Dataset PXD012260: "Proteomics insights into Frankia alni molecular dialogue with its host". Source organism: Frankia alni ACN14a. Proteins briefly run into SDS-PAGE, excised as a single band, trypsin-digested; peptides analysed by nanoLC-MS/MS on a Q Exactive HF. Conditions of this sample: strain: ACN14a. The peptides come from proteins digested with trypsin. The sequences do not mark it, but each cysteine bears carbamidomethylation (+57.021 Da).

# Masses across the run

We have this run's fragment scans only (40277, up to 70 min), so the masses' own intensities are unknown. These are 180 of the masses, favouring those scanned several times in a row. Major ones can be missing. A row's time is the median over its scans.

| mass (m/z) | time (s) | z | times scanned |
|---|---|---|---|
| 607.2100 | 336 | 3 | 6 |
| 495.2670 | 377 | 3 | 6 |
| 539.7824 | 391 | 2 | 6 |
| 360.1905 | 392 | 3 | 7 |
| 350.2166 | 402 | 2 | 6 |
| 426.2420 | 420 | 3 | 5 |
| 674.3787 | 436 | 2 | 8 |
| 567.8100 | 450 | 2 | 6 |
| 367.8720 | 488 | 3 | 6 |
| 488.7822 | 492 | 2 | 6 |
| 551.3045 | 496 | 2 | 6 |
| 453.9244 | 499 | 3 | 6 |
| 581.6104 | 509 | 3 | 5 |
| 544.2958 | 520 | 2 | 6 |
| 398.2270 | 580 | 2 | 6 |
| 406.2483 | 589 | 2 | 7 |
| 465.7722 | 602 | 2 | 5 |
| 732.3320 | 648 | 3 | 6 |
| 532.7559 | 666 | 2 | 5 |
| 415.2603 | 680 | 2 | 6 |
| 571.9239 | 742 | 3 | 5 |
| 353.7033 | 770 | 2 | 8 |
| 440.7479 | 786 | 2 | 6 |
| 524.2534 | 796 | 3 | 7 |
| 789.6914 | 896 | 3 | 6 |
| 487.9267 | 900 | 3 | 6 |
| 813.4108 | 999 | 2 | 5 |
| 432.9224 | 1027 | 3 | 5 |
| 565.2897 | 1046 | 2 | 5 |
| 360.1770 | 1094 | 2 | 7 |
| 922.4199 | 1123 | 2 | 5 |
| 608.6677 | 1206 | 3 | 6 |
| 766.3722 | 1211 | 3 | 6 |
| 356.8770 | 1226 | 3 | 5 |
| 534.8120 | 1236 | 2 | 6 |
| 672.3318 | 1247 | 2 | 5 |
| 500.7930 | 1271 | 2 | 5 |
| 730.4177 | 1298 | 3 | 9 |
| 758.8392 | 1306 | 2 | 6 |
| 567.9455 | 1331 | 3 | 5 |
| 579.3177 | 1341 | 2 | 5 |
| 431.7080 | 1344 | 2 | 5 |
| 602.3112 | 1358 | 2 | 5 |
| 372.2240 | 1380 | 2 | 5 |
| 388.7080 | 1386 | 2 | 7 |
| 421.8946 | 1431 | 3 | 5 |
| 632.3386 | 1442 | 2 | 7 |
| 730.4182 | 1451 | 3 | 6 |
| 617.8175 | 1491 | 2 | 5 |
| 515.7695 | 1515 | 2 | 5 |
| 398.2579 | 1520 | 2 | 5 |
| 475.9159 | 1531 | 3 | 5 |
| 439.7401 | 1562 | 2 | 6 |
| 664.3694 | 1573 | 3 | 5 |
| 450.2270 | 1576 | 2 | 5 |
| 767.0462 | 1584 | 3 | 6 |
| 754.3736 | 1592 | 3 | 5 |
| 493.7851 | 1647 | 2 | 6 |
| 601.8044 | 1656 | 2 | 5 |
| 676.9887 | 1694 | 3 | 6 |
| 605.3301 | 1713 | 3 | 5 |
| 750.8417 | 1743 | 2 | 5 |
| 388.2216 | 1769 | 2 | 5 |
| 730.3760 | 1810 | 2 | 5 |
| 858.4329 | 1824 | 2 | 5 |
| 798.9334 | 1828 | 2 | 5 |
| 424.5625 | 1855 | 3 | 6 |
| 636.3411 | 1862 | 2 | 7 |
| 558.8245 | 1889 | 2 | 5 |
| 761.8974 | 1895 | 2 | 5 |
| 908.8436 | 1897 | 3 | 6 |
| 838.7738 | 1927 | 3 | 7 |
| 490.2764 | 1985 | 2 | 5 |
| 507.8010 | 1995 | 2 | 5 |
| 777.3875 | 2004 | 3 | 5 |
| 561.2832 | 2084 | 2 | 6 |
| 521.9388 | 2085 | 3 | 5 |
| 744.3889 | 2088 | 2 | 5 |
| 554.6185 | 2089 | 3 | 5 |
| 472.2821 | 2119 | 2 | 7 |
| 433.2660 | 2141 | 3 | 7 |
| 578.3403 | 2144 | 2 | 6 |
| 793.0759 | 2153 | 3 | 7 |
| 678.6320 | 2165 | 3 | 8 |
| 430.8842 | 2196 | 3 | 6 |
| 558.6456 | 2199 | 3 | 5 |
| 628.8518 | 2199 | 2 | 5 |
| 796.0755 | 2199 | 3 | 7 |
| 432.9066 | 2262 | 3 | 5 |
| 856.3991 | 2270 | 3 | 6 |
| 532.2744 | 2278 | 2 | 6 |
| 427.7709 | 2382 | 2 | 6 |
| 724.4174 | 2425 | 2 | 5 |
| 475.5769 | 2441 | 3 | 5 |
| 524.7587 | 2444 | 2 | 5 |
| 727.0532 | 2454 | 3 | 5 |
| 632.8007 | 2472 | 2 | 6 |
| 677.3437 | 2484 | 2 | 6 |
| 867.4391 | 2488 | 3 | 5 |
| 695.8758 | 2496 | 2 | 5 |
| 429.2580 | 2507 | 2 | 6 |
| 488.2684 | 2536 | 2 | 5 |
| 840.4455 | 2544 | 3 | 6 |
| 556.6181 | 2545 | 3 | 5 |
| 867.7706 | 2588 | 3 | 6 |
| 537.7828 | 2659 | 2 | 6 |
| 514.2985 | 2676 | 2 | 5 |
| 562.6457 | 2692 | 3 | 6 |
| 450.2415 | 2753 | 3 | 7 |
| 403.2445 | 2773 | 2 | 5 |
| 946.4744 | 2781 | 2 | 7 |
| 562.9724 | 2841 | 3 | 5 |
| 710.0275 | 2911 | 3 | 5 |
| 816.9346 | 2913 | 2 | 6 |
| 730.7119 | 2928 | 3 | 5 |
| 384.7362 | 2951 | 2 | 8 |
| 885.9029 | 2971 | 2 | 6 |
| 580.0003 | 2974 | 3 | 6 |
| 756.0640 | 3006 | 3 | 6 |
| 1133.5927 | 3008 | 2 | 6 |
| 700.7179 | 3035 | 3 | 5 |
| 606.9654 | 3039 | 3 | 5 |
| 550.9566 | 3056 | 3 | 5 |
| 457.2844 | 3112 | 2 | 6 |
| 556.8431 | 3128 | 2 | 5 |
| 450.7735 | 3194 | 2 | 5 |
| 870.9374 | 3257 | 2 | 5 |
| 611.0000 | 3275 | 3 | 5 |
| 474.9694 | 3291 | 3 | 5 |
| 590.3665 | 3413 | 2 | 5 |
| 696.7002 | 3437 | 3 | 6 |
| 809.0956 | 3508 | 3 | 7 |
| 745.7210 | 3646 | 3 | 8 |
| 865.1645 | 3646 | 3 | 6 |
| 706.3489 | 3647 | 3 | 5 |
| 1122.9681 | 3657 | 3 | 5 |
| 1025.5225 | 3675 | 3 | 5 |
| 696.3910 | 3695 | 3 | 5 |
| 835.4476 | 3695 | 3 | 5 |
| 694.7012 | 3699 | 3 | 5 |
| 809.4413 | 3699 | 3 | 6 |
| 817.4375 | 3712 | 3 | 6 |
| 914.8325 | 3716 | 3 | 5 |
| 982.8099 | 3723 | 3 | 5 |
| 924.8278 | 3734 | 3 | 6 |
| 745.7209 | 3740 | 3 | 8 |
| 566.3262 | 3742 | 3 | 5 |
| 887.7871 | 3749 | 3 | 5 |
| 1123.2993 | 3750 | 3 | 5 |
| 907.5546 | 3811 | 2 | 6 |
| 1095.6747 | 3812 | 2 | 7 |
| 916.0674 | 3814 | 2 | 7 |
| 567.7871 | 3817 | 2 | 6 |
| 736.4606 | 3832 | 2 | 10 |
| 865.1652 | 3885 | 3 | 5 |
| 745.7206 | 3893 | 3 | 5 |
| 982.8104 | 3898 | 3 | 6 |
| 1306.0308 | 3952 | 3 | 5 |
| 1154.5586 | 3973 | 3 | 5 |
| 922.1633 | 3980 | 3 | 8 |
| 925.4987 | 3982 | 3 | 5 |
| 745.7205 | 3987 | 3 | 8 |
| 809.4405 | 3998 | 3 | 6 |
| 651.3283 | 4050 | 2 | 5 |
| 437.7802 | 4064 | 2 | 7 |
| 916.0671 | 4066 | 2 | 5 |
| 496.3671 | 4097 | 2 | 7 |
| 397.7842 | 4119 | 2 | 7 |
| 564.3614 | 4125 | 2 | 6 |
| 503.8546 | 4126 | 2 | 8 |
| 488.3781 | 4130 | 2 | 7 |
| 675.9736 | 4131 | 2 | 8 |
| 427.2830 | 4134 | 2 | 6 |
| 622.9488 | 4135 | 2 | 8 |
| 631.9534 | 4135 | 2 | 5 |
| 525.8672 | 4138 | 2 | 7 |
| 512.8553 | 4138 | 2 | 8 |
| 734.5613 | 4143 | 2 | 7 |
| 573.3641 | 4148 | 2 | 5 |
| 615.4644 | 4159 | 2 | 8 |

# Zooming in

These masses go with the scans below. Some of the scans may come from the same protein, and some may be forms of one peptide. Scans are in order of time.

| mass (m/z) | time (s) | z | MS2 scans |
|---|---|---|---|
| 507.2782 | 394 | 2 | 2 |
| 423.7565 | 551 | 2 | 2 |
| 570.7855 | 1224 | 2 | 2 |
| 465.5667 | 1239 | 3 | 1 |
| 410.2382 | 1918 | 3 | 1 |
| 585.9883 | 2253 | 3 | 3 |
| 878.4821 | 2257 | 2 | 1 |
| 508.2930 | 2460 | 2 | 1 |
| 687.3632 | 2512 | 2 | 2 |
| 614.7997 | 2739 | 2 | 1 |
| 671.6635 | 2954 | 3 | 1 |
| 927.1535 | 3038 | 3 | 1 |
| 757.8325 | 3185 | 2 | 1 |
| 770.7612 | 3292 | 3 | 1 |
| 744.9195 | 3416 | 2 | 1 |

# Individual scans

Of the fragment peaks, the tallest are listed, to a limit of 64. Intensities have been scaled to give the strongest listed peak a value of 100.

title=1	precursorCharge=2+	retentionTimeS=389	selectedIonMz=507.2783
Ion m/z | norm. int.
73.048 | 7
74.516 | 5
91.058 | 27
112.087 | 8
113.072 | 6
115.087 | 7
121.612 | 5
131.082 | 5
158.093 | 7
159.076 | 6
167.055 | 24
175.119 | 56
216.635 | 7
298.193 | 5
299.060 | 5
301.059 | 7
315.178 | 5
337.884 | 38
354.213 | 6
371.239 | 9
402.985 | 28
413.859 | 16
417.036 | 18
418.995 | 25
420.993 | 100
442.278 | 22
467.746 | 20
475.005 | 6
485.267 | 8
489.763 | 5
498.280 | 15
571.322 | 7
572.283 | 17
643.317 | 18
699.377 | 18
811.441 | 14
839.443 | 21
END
Peak identities: 112.087 immonium R-NH3, 131.082 a_2, 158.093 y_1-NH3, 159.076 b_2, 175.119 y_1, 315.178 b_3, 354.213 y_3-NH3, 371.239 y_3, 442.278 y_4, 498.280 precursor-H2O^2, 571.322 y_5, 572.283 b_5, 643.317 b_6, 699.377 y_6, 811.441 a_8, 839.443 b_8
ID: GTRQEAPVR (confidence 99%)
Source protein: Terpene synthesis protein (FRAAL5491, Q0REI6)

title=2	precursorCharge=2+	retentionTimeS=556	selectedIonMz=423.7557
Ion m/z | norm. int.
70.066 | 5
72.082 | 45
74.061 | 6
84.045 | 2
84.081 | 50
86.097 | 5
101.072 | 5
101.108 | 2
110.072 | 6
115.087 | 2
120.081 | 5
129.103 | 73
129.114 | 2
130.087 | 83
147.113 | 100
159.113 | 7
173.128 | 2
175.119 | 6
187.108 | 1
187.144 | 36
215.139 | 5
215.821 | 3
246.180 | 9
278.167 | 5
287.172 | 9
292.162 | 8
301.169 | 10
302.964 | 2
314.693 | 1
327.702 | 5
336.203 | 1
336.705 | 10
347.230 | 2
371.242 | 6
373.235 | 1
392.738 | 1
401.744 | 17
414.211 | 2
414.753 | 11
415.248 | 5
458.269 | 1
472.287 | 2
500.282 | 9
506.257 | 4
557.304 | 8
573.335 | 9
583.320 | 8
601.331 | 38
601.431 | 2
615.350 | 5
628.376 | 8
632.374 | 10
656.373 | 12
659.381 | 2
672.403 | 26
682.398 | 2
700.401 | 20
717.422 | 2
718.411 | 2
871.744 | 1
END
Peak identities: 72.082 immonium V, 74.061 a_1, 84.045 immonium E-H2O, 84.081 immonium K-NH3, 86.097 immonium L/I, 101.108 immonium K, 129.103 y_1-H2O, 129.114 immonium R, 130.087 y_1-NH3, 147.113 y_1, 187.144 a_2, 215.139 b_2, 246.180 y_2, 292.162 b_5-H2O^2, 301.169 b_5^2, 347.230 y_3, 371.242 b_3, 373.235 y_6^2, 414.753 precursor-H2O^2, 415.248 precursor-NH3^2, 472.287 a_4, 500.282 b_4, 573.335 a_5, 583.320 b_5-H2O, 601.331 b_5, 615.350 y_5-NH3, 632.374 y_5, 672.403 a_6, 700.401 b_6
ID: TIRETVK (confidence 99%)
Source protein: Membrane protein (FRAAL4467, Q0RHC0)

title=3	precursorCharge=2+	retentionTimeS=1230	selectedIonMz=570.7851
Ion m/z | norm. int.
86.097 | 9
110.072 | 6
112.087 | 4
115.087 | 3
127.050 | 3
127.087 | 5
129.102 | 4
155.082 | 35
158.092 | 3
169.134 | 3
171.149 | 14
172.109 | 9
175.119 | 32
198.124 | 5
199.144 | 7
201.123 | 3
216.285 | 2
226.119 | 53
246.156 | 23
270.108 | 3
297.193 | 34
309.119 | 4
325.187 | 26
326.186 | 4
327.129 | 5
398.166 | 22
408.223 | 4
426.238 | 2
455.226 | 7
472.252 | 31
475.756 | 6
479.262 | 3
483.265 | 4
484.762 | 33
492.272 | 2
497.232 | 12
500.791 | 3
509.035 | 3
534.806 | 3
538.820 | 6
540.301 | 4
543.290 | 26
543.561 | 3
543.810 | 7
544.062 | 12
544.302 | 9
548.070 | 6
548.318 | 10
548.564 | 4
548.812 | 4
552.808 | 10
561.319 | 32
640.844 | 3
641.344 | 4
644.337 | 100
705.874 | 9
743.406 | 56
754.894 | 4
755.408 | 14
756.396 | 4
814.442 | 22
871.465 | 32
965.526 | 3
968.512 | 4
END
Peak identities: 112.087 immonium R-NH3, 127.087 int(PG-CO), 155.082 int(PG), 158.092 y_1-NH3, 175.119 y_1, 201.123 int(VT), 226.119 int(PGA), 246.156 y_2, 270.108 b_3, 309.119 b_4-H2O, 325.187 int(PGAV), 327.129 b_4, 398.166 b_5, 426.238 int(PGAVT), 455.226 y_4-NH3, 472.252 y_4, 475.756 y_10-H2O^2, 484.762 y_10^2, 497.232 b_6, 543.290 y_5, 644.337 y_6, 743.406 y_7, 814.442 y_8, 871.465 y_9, 968.512 y_10
ID: GDPGAVTAPEAR (confidence 99%)
Source protein: Ferredoxin reductase (FRAAL3171, Q0RKZ0)

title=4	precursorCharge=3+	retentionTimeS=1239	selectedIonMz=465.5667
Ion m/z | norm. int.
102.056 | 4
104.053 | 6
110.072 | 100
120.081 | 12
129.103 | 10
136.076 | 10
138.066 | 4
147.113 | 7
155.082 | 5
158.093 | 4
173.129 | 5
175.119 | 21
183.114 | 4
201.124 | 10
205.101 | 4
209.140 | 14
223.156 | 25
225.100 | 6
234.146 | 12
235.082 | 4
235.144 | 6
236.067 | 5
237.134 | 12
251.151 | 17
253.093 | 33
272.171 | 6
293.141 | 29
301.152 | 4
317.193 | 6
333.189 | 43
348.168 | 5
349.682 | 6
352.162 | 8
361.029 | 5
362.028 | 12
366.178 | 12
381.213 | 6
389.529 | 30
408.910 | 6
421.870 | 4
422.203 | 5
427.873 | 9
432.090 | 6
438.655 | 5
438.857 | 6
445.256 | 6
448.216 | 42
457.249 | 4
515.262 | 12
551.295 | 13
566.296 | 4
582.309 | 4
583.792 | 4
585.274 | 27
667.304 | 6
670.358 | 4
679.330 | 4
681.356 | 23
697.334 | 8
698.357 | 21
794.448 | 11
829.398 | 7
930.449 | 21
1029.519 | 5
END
Peak identities: 104.053 immonium M, 110.072 immonium H, 158.093 y_1-NH3, 175.119 y_1, 201.124 a_2, 209.140 int(HV-CO), 223.156 int(LH-CO), 225.100 int(DH-CO), 237.134 int(HV), 251.151 int(LH), 253.093 int(DH), 293.141 y_5^2, 333.189 y_3, 348.168 b_3-H2O, 349.682 y_6^2, 352.162 int(DHV), 366.178 b_3, 389.529 y_10^3, 427.873 y_11^3, 448.216 y_4, 515.262 y_9^2, 566.296 b_5, 583.792 y_10^2, 585.274 y_5, 679.330 b_6-H2O, 697.334 b_6, 698.357 y_6, 829.398 y_7, 930.449 y_8, 1029.519 y_9
ID: IDHVTMLHDGTR (confidence 99%)
Source protein: Terpene synthesis protein (FRAAL5491, Q0REI6)

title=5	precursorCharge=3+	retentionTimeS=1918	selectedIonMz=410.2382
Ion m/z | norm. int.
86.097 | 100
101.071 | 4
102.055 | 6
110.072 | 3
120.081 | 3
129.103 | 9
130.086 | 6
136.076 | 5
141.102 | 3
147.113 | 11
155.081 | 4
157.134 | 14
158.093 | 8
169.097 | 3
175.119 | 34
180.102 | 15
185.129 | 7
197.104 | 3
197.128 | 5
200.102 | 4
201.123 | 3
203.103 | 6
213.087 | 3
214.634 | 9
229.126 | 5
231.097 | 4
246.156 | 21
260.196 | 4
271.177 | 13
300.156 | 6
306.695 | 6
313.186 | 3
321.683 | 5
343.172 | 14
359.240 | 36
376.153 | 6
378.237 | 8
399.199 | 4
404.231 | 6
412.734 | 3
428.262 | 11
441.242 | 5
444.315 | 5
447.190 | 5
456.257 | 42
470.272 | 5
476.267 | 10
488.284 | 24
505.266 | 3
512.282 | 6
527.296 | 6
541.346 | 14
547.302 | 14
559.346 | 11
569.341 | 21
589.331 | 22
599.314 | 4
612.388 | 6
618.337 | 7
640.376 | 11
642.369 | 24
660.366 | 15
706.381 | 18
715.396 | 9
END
Peak identities: 86.097 immonium L/I, 102.055 immonium E, 157.134 int(IA-CO), 158.093 y_1-NH3, 175.119 y_1, 185.129 int(IA), 197.104 b_2-NH3, 203.103 int(TE-CO), 213.087 int(TE-H2O), 231.097 int(TE), 246.156 y_2, 321.683 y_6-H2O^2, 343.172 b_3, 359.240 y_3, 404.231 precursor-H2O^3, 428.262 a_4, 456.257 b_4, 470.272 y_4-H2O, 488.284 y_4, 541.346 a_5, 569.341 b_5, 589.331 y_5, 640.376 b_6, 660.366 y_6
ID: GRELIATELAR (confidence 99%)
Source protein: Terpene synthesis protein (FRAAL5491, Q0REI6)
Probable co-eluting peptide: IM[Oxidation]DLALK (2+), giving 147.113 y_1, 260.196 y_2, 376.153 b_3, 444.315 y_4, 559.346 y_5, 706.381 y_6

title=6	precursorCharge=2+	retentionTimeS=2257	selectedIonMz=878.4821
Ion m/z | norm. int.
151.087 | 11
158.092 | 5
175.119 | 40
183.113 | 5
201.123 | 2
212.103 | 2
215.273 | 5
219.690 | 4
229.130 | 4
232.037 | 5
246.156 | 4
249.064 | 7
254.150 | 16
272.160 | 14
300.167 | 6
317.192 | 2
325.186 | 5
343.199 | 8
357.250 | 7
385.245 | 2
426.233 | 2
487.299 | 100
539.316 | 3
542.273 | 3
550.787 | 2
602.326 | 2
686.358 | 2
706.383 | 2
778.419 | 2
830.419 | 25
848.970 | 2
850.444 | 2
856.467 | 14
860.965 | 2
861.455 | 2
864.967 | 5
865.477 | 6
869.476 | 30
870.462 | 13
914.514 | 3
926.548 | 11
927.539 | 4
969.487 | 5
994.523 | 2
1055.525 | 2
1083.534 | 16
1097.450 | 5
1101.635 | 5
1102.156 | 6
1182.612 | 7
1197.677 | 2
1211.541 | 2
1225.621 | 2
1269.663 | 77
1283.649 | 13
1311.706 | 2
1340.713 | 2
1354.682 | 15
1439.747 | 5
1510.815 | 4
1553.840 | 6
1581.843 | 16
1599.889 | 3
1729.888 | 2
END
Peak identities: 158.092 y_1-NH3, 175.119 y_1, 183.113 b_2-H2O, 201.123 b_2, 229.130 y_2-NH3, 246.156 y_2, 254.150 b_3-H2O, 272.160 b_3, 300.167 y_3-NH3, 317.192 y_3, 343.199 int(SAIA), 357.250 a_4, 385.245 b_4, 487.299 y_5, 539.316 b_6-H2O, 542.273 y_10-NH3^2, 550.787 y_10^2, 602.326 y_6, 686.358 y_13^2, 778.419 y_15^2, 830.419 y_8, 869.476 precursor-H2O^2, 926.548 b_9, 969.487 y_9-NH3, 1083.534 y_10-NH3, 1182.612 y_11-NH3, 1269.663 b_12, 1283.649 y_12-NH3, 1340.713 b_13, 1354.682 y_13-NH3, 1439.747 b_14, 1510.815 b_15, 1553.840 a_16, 1581.843 b_16
ID: LSAIATVNRPMDAVAAR (confidence 99%)
Source protein: Ferredoxin reductase (FRAAL3171, Q0RKZ0)

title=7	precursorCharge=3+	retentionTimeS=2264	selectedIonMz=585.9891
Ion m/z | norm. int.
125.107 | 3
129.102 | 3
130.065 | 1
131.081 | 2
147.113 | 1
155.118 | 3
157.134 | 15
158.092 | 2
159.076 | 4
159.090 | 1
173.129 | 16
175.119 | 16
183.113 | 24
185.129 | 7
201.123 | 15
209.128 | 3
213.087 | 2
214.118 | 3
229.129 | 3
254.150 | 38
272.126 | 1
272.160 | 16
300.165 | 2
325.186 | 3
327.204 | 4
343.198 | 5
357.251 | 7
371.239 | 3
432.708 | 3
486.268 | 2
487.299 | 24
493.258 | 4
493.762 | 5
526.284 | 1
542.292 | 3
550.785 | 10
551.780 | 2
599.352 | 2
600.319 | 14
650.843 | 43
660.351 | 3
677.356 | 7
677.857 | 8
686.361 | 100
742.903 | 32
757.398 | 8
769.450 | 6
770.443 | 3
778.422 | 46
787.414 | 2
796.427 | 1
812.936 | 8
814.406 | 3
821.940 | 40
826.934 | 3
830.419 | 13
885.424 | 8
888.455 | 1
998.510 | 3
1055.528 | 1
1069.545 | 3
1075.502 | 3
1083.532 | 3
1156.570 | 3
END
Same neutral mass as scan 6, at another charge and at about the same time. Recurring here: scan 6's b_2, b_3, y_1, y_5, y_8, y_10^2, y_13^2 and y_15^2.
Peak identities: 131.081 int(SA-CO), 157.134 int(AI-CO), 158.092 y_1-NH3, 159.076 int(SA), 173.129 a_2, 175.119 y_1, 183.113 b_2-H2O, 185.129 int(AI), 201.123 b_2, 214.118 int(VN), 229.129 y_2-NH3, 254.150 b_3-H2O, 272.160 b_3, 300.165 y_3-NH3, 343.198 int(SAIA), 487.299 y_5, 493.762 y_9^2, 550.785 y_10^2, 600.319 y_11^2, 650.843 y_12^2, 677.356 y_13-H2O^2, 677.857 y_13-H2O^2+i, 686.361 y_13^2, 742.903 y_14^2, 770.443 b_8, 778.422 y_15^2, 812.936 y_16-H2O^2, 821.940 y_16^2, 830.419 y_8, 1083.532 y_10-NH3
ID: LSAIATVNRPMDAVAAR (confidence 99%)
Source protein: Ferredoxin reductase (FRAAL3171, Q0RKZ0)

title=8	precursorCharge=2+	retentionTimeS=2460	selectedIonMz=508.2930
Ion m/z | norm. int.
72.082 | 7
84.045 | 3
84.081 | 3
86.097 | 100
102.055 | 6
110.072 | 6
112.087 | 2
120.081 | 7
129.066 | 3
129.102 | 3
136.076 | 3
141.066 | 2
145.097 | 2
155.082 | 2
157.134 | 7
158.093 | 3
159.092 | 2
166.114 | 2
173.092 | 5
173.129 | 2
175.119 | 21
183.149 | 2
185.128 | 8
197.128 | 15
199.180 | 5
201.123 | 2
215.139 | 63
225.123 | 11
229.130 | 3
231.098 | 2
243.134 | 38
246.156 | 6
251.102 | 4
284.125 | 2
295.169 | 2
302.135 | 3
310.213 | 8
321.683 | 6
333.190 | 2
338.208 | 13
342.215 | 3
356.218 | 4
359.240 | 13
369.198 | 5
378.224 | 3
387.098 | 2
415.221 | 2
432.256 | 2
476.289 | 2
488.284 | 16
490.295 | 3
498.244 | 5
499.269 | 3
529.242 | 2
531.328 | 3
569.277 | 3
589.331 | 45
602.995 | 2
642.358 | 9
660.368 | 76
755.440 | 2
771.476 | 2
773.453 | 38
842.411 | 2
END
Against scan 5, the neutral mass is about 213.12 Da lighter. The peaks in common include scan 5's y_1, y_2, y_3, y_4, y_5 and y_6. Moved by the same mass: scan 5's b_4 to 243.134 (b_2 here), b_5 to 356.218 (b_3 here).
Peak identities: 84.045 immonium E-H2O, 86.097 immonium L/I, 102.055 a_1, 112.087 immonium R-NH3, 145.097 int(AT-CO), 155.082 int(AT-H2O), 157.134 int(IA-CO), 158.093 y_1-NH3, 173.092 int(AT), 175.119 y_1, 185.128 int(IA), 215.139 a_2, 225.123 b_2-H2O, 229.130 y_2-NH3, 231.098 int(TE), 243.134 b_2, 246.156 y_2, 284.125 int(ATE-H2O), 295.169 y_5^2, 302.135 int(ATE), 321.683 y_6-H2O^2, 338.208 b_3-H2O, 342.215 y_3-NH3, 356.218 b_3, 359.240 y_3, 378.224 y_7-H2O^2, 415.221 int(IATE), 488.284 y_4, 589.331 y_5, 642.358 y_6-H2O, 660.368 y_6, 755.440 y_7-H2O, 773.453 y_7
ID: ELIATELAR (confidence 99%)
Source protein: Terpene synthesis protein (FRAAL5491, Q0REI6)

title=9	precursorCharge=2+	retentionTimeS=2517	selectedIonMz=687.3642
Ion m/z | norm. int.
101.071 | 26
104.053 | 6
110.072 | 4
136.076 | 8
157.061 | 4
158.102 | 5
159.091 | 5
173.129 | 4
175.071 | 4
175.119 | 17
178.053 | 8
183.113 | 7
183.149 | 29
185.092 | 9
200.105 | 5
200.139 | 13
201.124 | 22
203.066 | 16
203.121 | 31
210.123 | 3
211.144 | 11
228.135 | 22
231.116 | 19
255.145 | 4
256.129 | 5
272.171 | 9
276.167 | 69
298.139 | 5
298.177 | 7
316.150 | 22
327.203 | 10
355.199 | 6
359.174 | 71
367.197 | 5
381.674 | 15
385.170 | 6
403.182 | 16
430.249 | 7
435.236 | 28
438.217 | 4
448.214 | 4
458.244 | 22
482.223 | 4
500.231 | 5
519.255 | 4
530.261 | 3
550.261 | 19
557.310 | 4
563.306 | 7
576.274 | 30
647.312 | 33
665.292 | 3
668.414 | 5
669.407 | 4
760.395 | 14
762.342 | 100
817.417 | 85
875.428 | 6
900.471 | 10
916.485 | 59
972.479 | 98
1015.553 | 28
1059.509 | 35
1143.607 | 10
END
Peak identities: 101.071 immonium Q, 104.053 immonium M, 175.119 y_1, 200.105 int(AGA), 200.139 int(VQ-CO), 203.121 a_2, 228.135 int(VQ), 231.116 b_2, 276.167 y_2, 327.203 int(VQV), 359.174 b_3, 430.249 a_4, 448.214 y_4, 458.244 b_4, 519.255 y_5, 557.310 b_5, 563.306 y_12-H2O^2, 576.274 y_6, 647.312 y_7, 760.395 y_8, 817.417 y_9, 916.485 y_10, 1015.553 y_11, 1143.607 y_12
ID: MVQVVGLAGAGDTR (confidence 99%)
Source protein: Ferredoxin reductase (FRAAL3171, Q0RKZ0)
Probable co-eluting peptide: SDISPIPDDYPR (2+), giving 203.066 b_2, 272.171 y_2, 316.150 b_3, 403.182 b_4, 435.236 y_3, 550.261 y_4, 665.292 y_5, 762.342 y_6, 875.428 y_7, 972.479 y_8, 1059.509 y_9

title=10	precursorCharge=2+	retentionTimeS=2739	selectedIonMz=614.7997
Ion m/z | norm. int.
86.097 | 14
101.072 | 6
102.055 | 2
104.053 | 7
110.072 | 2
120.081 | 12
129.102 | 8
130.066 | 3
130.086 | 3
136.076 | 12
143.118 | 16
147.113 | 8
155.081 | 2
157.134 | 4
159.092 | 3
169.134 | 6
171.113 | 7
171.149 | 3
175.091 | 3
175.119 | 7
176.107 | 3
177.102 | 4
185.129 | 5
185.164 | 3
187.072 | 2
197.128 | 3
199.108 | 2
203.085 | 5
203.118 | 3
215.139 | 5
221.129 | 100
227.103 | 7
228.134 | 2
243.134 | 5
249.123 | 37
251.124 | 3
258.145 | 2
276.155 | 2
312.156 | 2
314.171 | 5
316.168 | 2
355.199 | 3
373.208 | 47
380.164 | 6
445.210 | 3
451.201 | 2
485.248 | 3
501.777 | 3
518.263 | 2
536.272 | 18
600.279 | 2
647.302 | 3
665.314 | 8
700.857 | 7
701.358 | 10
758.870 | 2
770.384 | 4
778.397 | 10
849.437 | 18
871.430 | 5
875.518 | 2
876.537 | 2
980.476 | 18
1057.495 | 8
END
Peak identities: 86.097 immonium L/I, 102.055 immonium E, 104.053 immonium M, 120.081 immonium F, 129.102 y_1-H2O, 130.086 y_1-NH3, 136.076 immonium Y, 147.113 y_1, 157.134 int(AI-CO), 175.091 int(MA-CO), 185.129 int(AI), 199.108 int(PE-CO), 203.085 int(MA), 215.139 int(IE-CO), 221.129 a_2, 227.103 int(PE), 243.134 int(IE), 249.123 b_2, 258.145 y_2-H2O, 276.155 y_2, 314.171 int(AIE), 316.168 int(MAI), 355.199 y_3-H2O, 373.208 y_3, 380.164 b_3, 445.210 int(MAIE), 451.201 b_4, 518.263 y_4-H2O, 536.272 y_4, 647.302 y_5-H2O, 665.314 y_5, 778.397 y_6, 849.437 y_7, 980.476 y_8
ID: TFMAIEYPEK (confidence 99%)
Source protein: Membrane protein (FRAAL4467, Q0RHC0)
Probable co-eluting peptide: AVGETGLDYFR (2+), giving 171.113 b_2, 175.119 y_1, 228.134 b_3, 485.248 y_3, 600.279 y_4, 770.384 y_6, 871.430 y_7, 1057.495 y_9

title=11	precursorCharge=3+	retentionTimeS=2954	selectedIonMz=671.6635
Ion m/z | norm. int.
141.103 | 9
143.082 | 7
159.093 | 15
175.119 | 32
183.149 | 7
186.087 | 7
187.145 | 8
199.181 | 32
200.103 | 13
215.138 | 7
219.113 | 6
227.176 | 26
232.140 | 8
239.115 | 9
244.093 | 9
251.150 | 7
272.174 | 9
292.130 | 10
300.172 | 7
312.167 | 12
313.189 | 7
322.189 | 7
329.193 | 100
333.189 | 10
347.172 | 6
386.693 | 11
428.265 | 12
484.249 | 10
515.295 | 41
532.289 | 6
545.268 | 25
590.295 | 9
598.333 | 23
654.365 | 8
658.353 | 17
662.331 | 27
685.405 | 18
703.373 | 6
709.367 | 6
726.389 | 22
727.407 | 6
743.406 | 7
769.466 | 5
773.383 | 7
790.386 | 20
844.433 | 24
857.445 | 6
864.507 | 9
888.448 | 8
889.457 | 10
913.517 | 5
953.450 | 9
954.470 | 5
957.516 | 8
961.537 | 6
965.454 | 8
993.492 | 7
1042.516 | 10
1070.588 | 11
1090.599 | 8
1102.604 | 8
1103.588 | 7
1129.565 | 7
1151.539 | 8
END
Peak identities: 175.119 y_1, 199.181 a_2, 200.103 int(AQ), 219.113 int(FA), 227.176 b_2, 232.140 y_2, 292.130 int(YQ), 312.167 y_3-NH3, 313.189 int(LAQ), 329.193 y_3, 347.172 int(AQF), 386.693 y_7-H2O^2, 428.265 y_4, 515.295 y_5, 598.333 y_6-CH4SO, 662.331 y_6, 726.389 y_7-CH4SO, 790.386 y_7, 888.448 b_8, 889.457 y_8-CH4SO, 953.450 y_8, 1042.516 b_10-H2O
ID: LLAQFAEDATYQM[Oxidation]SVPGR (confidence 99%)
Source protein: Terpene synthesis protein (FRAAL5491, Q0REI6)

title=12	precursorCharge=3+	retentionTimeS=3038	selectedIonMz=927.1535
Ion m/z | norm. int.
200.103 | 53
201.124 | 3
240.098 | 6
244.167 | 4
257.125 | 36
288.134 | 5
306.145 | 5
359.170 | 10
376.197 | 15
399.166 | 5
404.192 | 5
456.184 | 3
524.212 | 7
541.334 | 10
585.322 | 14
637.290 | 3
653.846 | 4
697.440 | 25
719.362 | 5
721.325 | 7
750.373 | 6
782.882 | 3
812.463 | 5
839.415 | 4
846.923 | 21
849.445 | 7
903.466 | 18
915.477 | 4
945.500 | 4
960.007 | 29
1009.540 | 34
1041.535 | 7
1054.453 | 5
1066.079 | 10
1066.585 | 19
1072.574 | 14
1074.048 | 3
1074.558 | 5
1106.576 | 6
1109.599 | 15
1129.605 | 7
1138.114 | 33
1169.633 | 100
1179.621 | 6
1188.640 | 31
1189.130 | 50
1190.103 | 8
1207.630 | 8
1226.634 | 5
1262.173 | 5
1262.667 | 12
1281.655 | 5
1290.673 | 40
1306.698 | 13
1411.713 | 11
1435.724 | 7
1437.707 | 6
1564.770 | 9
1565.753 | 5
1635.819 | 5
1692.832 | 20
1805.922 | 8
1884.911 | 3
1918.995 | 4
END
Peak identities: 200.103 b_2, 201.124 int(SI), 240.098 b_3-NH3, 257.125 b_3, 288.134 int(GFT-H2O), 306.145 int(GFT), 376.197 a_4, 404.192 b_4, 541.334 y_5, 585.322 y_10^2, 653.846 y_11^2, 697.440 y_6, 782.882 y_13^2, 812.463 y_7, 846.923 y_15^2, 903.466 y_16^2, 960.007 y_17^2, 1009.540 y_18^2, 1066.079 y_19^2, 1066.585 y_19^2+i, 1072.574 y_9, 1109.599 y_20^2, 1129.605 y_21-NH3^2, 1138.114 y_21^2, 1169.633 y_10, 1179.621 y_22-H2O^2, 1188.640 y_22^2, 1262.173 y_23^2, 1262.667 y_23^2+i, 1281.655 y_24-H2O^2, 1290.673 y_24^2, 1306.698 y_11, 1435.724 y_12, 1564.770 y_13, 1635.819 y_14, 1692.832 y_15, 1805.922 y_16, 1918.995 y_17
ID: AQGFTGSIVLLGAEEHPPYDRPPLSK (confidence 99%)
Source protein: Ferredoxin reductase (FRAAL3171, Q0RKZ0)

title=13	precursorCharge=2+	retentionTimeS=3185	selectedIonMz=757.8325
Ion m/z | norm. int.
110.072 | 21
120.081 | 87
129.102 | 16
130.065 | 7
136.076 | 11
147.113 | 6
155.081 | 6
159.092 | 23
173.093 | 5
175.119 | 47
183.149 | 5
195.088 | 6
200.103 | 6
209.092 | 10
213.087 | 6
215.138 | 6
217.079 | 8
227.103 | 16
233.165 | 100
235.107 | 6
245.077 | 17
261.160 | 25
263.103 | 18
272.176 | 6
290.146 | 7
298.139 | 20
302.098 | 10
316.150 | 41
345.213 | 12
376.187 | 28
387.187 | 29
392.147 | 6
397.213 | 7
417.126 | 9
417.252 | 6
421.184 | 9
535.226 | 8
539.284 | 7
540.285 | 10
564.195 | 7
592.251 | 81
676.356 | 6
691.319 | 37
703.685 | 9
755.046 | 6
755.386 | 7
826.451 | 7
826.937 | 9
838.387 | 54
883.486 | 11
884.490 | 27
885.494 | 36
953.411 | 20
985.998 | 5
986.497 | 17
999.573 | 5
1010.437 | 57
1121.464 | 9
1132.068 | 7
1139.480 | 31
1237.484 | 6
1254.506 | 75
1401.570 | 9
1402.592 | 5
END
Peak identities: 120.081 immonium F, 175.119 y_1, 233.165 a_2, 235.107 int(FD-CO), 245.077 int(DE), 261.160 b_2, 263.103 int(FD), 290.146 y_2, 302.098 int(DEG), 376.187 b_3, 392.147 int(FDE), 417.126 int(DEGD), 421.184 y_3, 535.226 y_4, 592.251 y_5, 691.319 y_6, 838.387 y_7, 953.411 y_8, 1010.437 y_9, 1121.464 y_10-H2O, 1139.480 y_10, 1237.484 y_11-NH3, 1254.506 y_11, 1401.570 y_12
ID: LFDEGDFVGNMDR (confidence 99%)
Source protein: Terpene synthesis protein (FRAAL5491, Q0REI6)

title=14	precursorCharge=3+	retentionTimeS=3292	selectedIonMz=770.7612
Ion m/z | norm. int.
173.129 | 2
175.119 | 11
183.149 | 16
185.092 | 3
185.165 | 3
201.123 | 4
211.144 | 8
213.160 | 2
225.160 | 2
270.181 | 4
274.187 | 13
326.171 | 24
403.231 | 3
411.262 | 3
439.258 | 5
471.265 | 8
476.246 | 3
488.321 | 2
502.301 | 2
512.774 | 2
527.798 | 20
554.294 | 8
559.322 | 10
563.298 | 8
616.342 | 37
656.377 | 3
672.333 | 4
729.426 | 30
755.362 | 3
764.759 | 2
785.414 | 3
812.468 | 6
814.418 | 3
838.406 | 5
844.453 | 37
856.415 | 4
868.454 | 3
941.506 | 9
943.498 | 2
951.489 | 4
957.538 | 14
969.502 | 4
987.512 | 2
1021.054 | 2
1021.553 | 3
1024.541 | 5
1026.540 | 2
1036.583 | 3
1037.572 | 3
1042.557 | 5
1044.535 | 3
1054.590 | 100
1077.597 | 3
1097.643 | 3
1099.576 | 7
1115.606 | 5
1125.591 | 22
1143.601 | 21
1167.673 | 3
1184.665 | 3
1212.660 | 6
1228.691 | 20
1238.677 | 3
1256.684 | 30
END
Peak identities: 173.129 int(LS-CO), 175.119 y_1, 183.149 int(LP-CO), 185.165 int(VL-CO), 201.123 int(LS), 211.144 int(LP), 213.160 int(VL), 270.181 b_3, 274.187 y_2, 326.171 int(PLD), 403.231 y_3, 439.258 int(LPLD), 502.301 y_4, 512.774 b_10-H2O^2, 527.798 y_10^2, 559.322 y_5, 563.298 b_11-H2O^2, 616.342 y_6, 729.426 y_7, 764.759 precursor-H2O^3, 812.468 b_8, 844.453 y_8, 941.506 b_9, 957.538 y_9, 1021.054 y_19^2, 1021.553 y_19^2+i, 1024.541 b_10-H2O, 1036.583 y_10-H2O, 1037.572 y_10-NH3, 1042.557 b_10, 1054.590 y_10, 1077.597 y_20^2, 1115.606 a_11, 1125.591 b_11-H2O, 1143.601 b_11, 1167.673 y_11, 1228.691 a_12, 1238.677 b_12-H2O, 1256.684 b_12
ID: GVLSGRLEETTLPLDLGGVEVR (confidence 99%)
Source protein: Ferredoxin reductase (FRAAL3171, Q0RKZ0)

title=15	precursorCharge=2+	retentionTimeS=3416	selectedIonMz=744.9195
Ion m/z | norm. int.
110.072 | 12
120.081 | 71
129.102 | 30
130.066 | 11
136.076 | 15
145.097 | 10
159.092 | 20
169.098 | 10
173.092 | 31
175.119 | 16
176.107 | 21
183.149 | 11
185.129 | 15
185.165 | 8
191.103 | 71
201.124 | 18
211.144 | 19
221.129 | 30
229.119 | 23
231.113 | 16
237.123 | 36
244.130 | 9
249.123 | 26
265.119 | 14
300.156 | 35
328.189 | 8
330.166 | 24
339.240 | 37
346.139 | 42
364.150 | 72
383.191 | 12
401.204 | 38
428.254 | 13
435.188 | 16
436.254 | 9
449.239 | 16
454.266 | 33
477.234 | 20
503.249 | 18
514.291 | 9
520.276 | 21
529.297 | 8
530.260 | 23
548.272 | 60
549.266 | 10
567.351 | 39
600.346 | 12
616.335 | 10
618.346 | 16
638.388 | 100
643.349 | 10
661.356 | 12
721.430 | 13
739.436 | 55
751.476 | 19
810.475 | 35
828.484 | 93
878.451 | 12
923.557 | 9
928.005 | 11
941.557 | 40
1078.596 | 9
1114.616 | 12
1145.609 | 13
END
Peak identities: 120.081 immonium F, 173.092 y_2-H2O, 183.149 int(IP-CO), 185.129 int(LA), 191.103 y_2, 201.124 int(DL-CO), 211.144 int(IP), 221.129 a_2, 229.119 int(DL), 231.113 b_2-H2O, 244.130 y_3-H2O, 249.123 b_2, 300.156 int(DLA), 330.166 int(TDL), 339.240 int(PLK), 346.139 b_3-H2O, 364.150 b_3, 401.204 int(TDLA), 428.254 int(KDLA), 449.239 a_4, 454.266 int(PLKD), 477.234 b_4, 520.276 a_5, 530.260 b_5-H2O, 548.272 b_5, 567.351 int(PLKDL), 618.346 y_6, 638.388 int(PLKDLA), 643.349 b_6-H2O, 661.356 b_6, 810.475 y_8-H2O, 828.484 y_8, 923.557 y_9-H2O, 1114.616 b_10
ID: FTDLAIPLKDLATA (confidence 99%)
Source protein: Ferredoxin reductase (FRAAL3171, Q0RKZ0)

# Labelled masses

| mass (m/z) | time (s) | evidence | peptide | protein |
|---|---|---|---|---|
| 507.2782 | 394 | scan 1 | GTRQEAPVR | Terpene synthesis protein (Q0REI6) |
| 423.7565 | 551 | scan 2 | TIRETVK | Membrane protein (Q0RHC0) |
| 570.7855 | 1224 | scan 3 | GDPGAVTAPEAR | Ferredoxin reductase (Q0RKZ0) |
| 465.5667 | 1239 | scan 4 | IDHVTMLHDGTR | Terpene synthesis protein (Q0REI6) |
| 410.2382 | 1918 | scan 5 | GRELIATELAR | Terpene synthesis protein (Q0REI6) |
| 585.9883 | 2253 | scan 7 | LSAIATVNRPMDAVAAR | Ferredoxin reductase (Q0RKZ0) |
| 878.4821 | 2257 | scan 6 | LSAIATVNRPMDAVAAR | Ferredoxin reductase (Q0RKZ0) |
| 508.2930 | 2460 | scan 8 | ELIATELAR | Terpene synthesis protein (Q0REI6) |
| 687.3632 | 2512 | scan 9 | MVQVVGLAGAGDTR | Ferredoxin reductase (Q0RKZ0) |
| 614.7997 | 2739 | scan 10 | TFMAIEYPEK | Membrane protein (Q0RHC0) |
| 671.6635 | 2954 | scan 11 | LLAQFAEDATYQM[Oxidation]SVPGR | Terpene synthesis protein (Q0REI6) |
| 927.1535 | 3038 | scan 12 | AQGFTGSIVLLGAEEHPPYDRPPLSK | Ferredoxin reductase (Q0RKZ0) |
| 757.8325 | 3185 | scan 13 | LFDEGDFVGNMDR | Terpene synthesis protein (Q0REI6) |
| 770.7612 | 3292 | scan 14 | GVLSGRLEETTLPLDLGGVEVR | Ferredoxin reductase (Q0RKZ0) |
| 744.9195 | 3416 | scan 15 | FTDLAIPLKDLATA | Ferredoxin reductase (Q0RKZ0) |

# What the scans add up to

- Scans 1, 4, 5, 8, 11 and 13: 6 peptides of Terpene synthesis protein (FRAAL5491, Q0REI6). These scans cover residues 2-10, 15-45, 50-60 and 87-98 of its 147 residues.
- Scans 2 and 10: 2 peptides of Membrane protein (FRAAL4467, Q0RHC0). These scans cover residues 6-12 and 124-133 of its 327 residues.
- Scans 3, 6, 7, 9, 12, 14 and 15: 6 peptides of Ferredoxin reductase (FRAAL3171, Q0RKZ0). These scans cover residues 16-63, 309-322, 326-337, 353-369 and 383-396 of its 396 residues.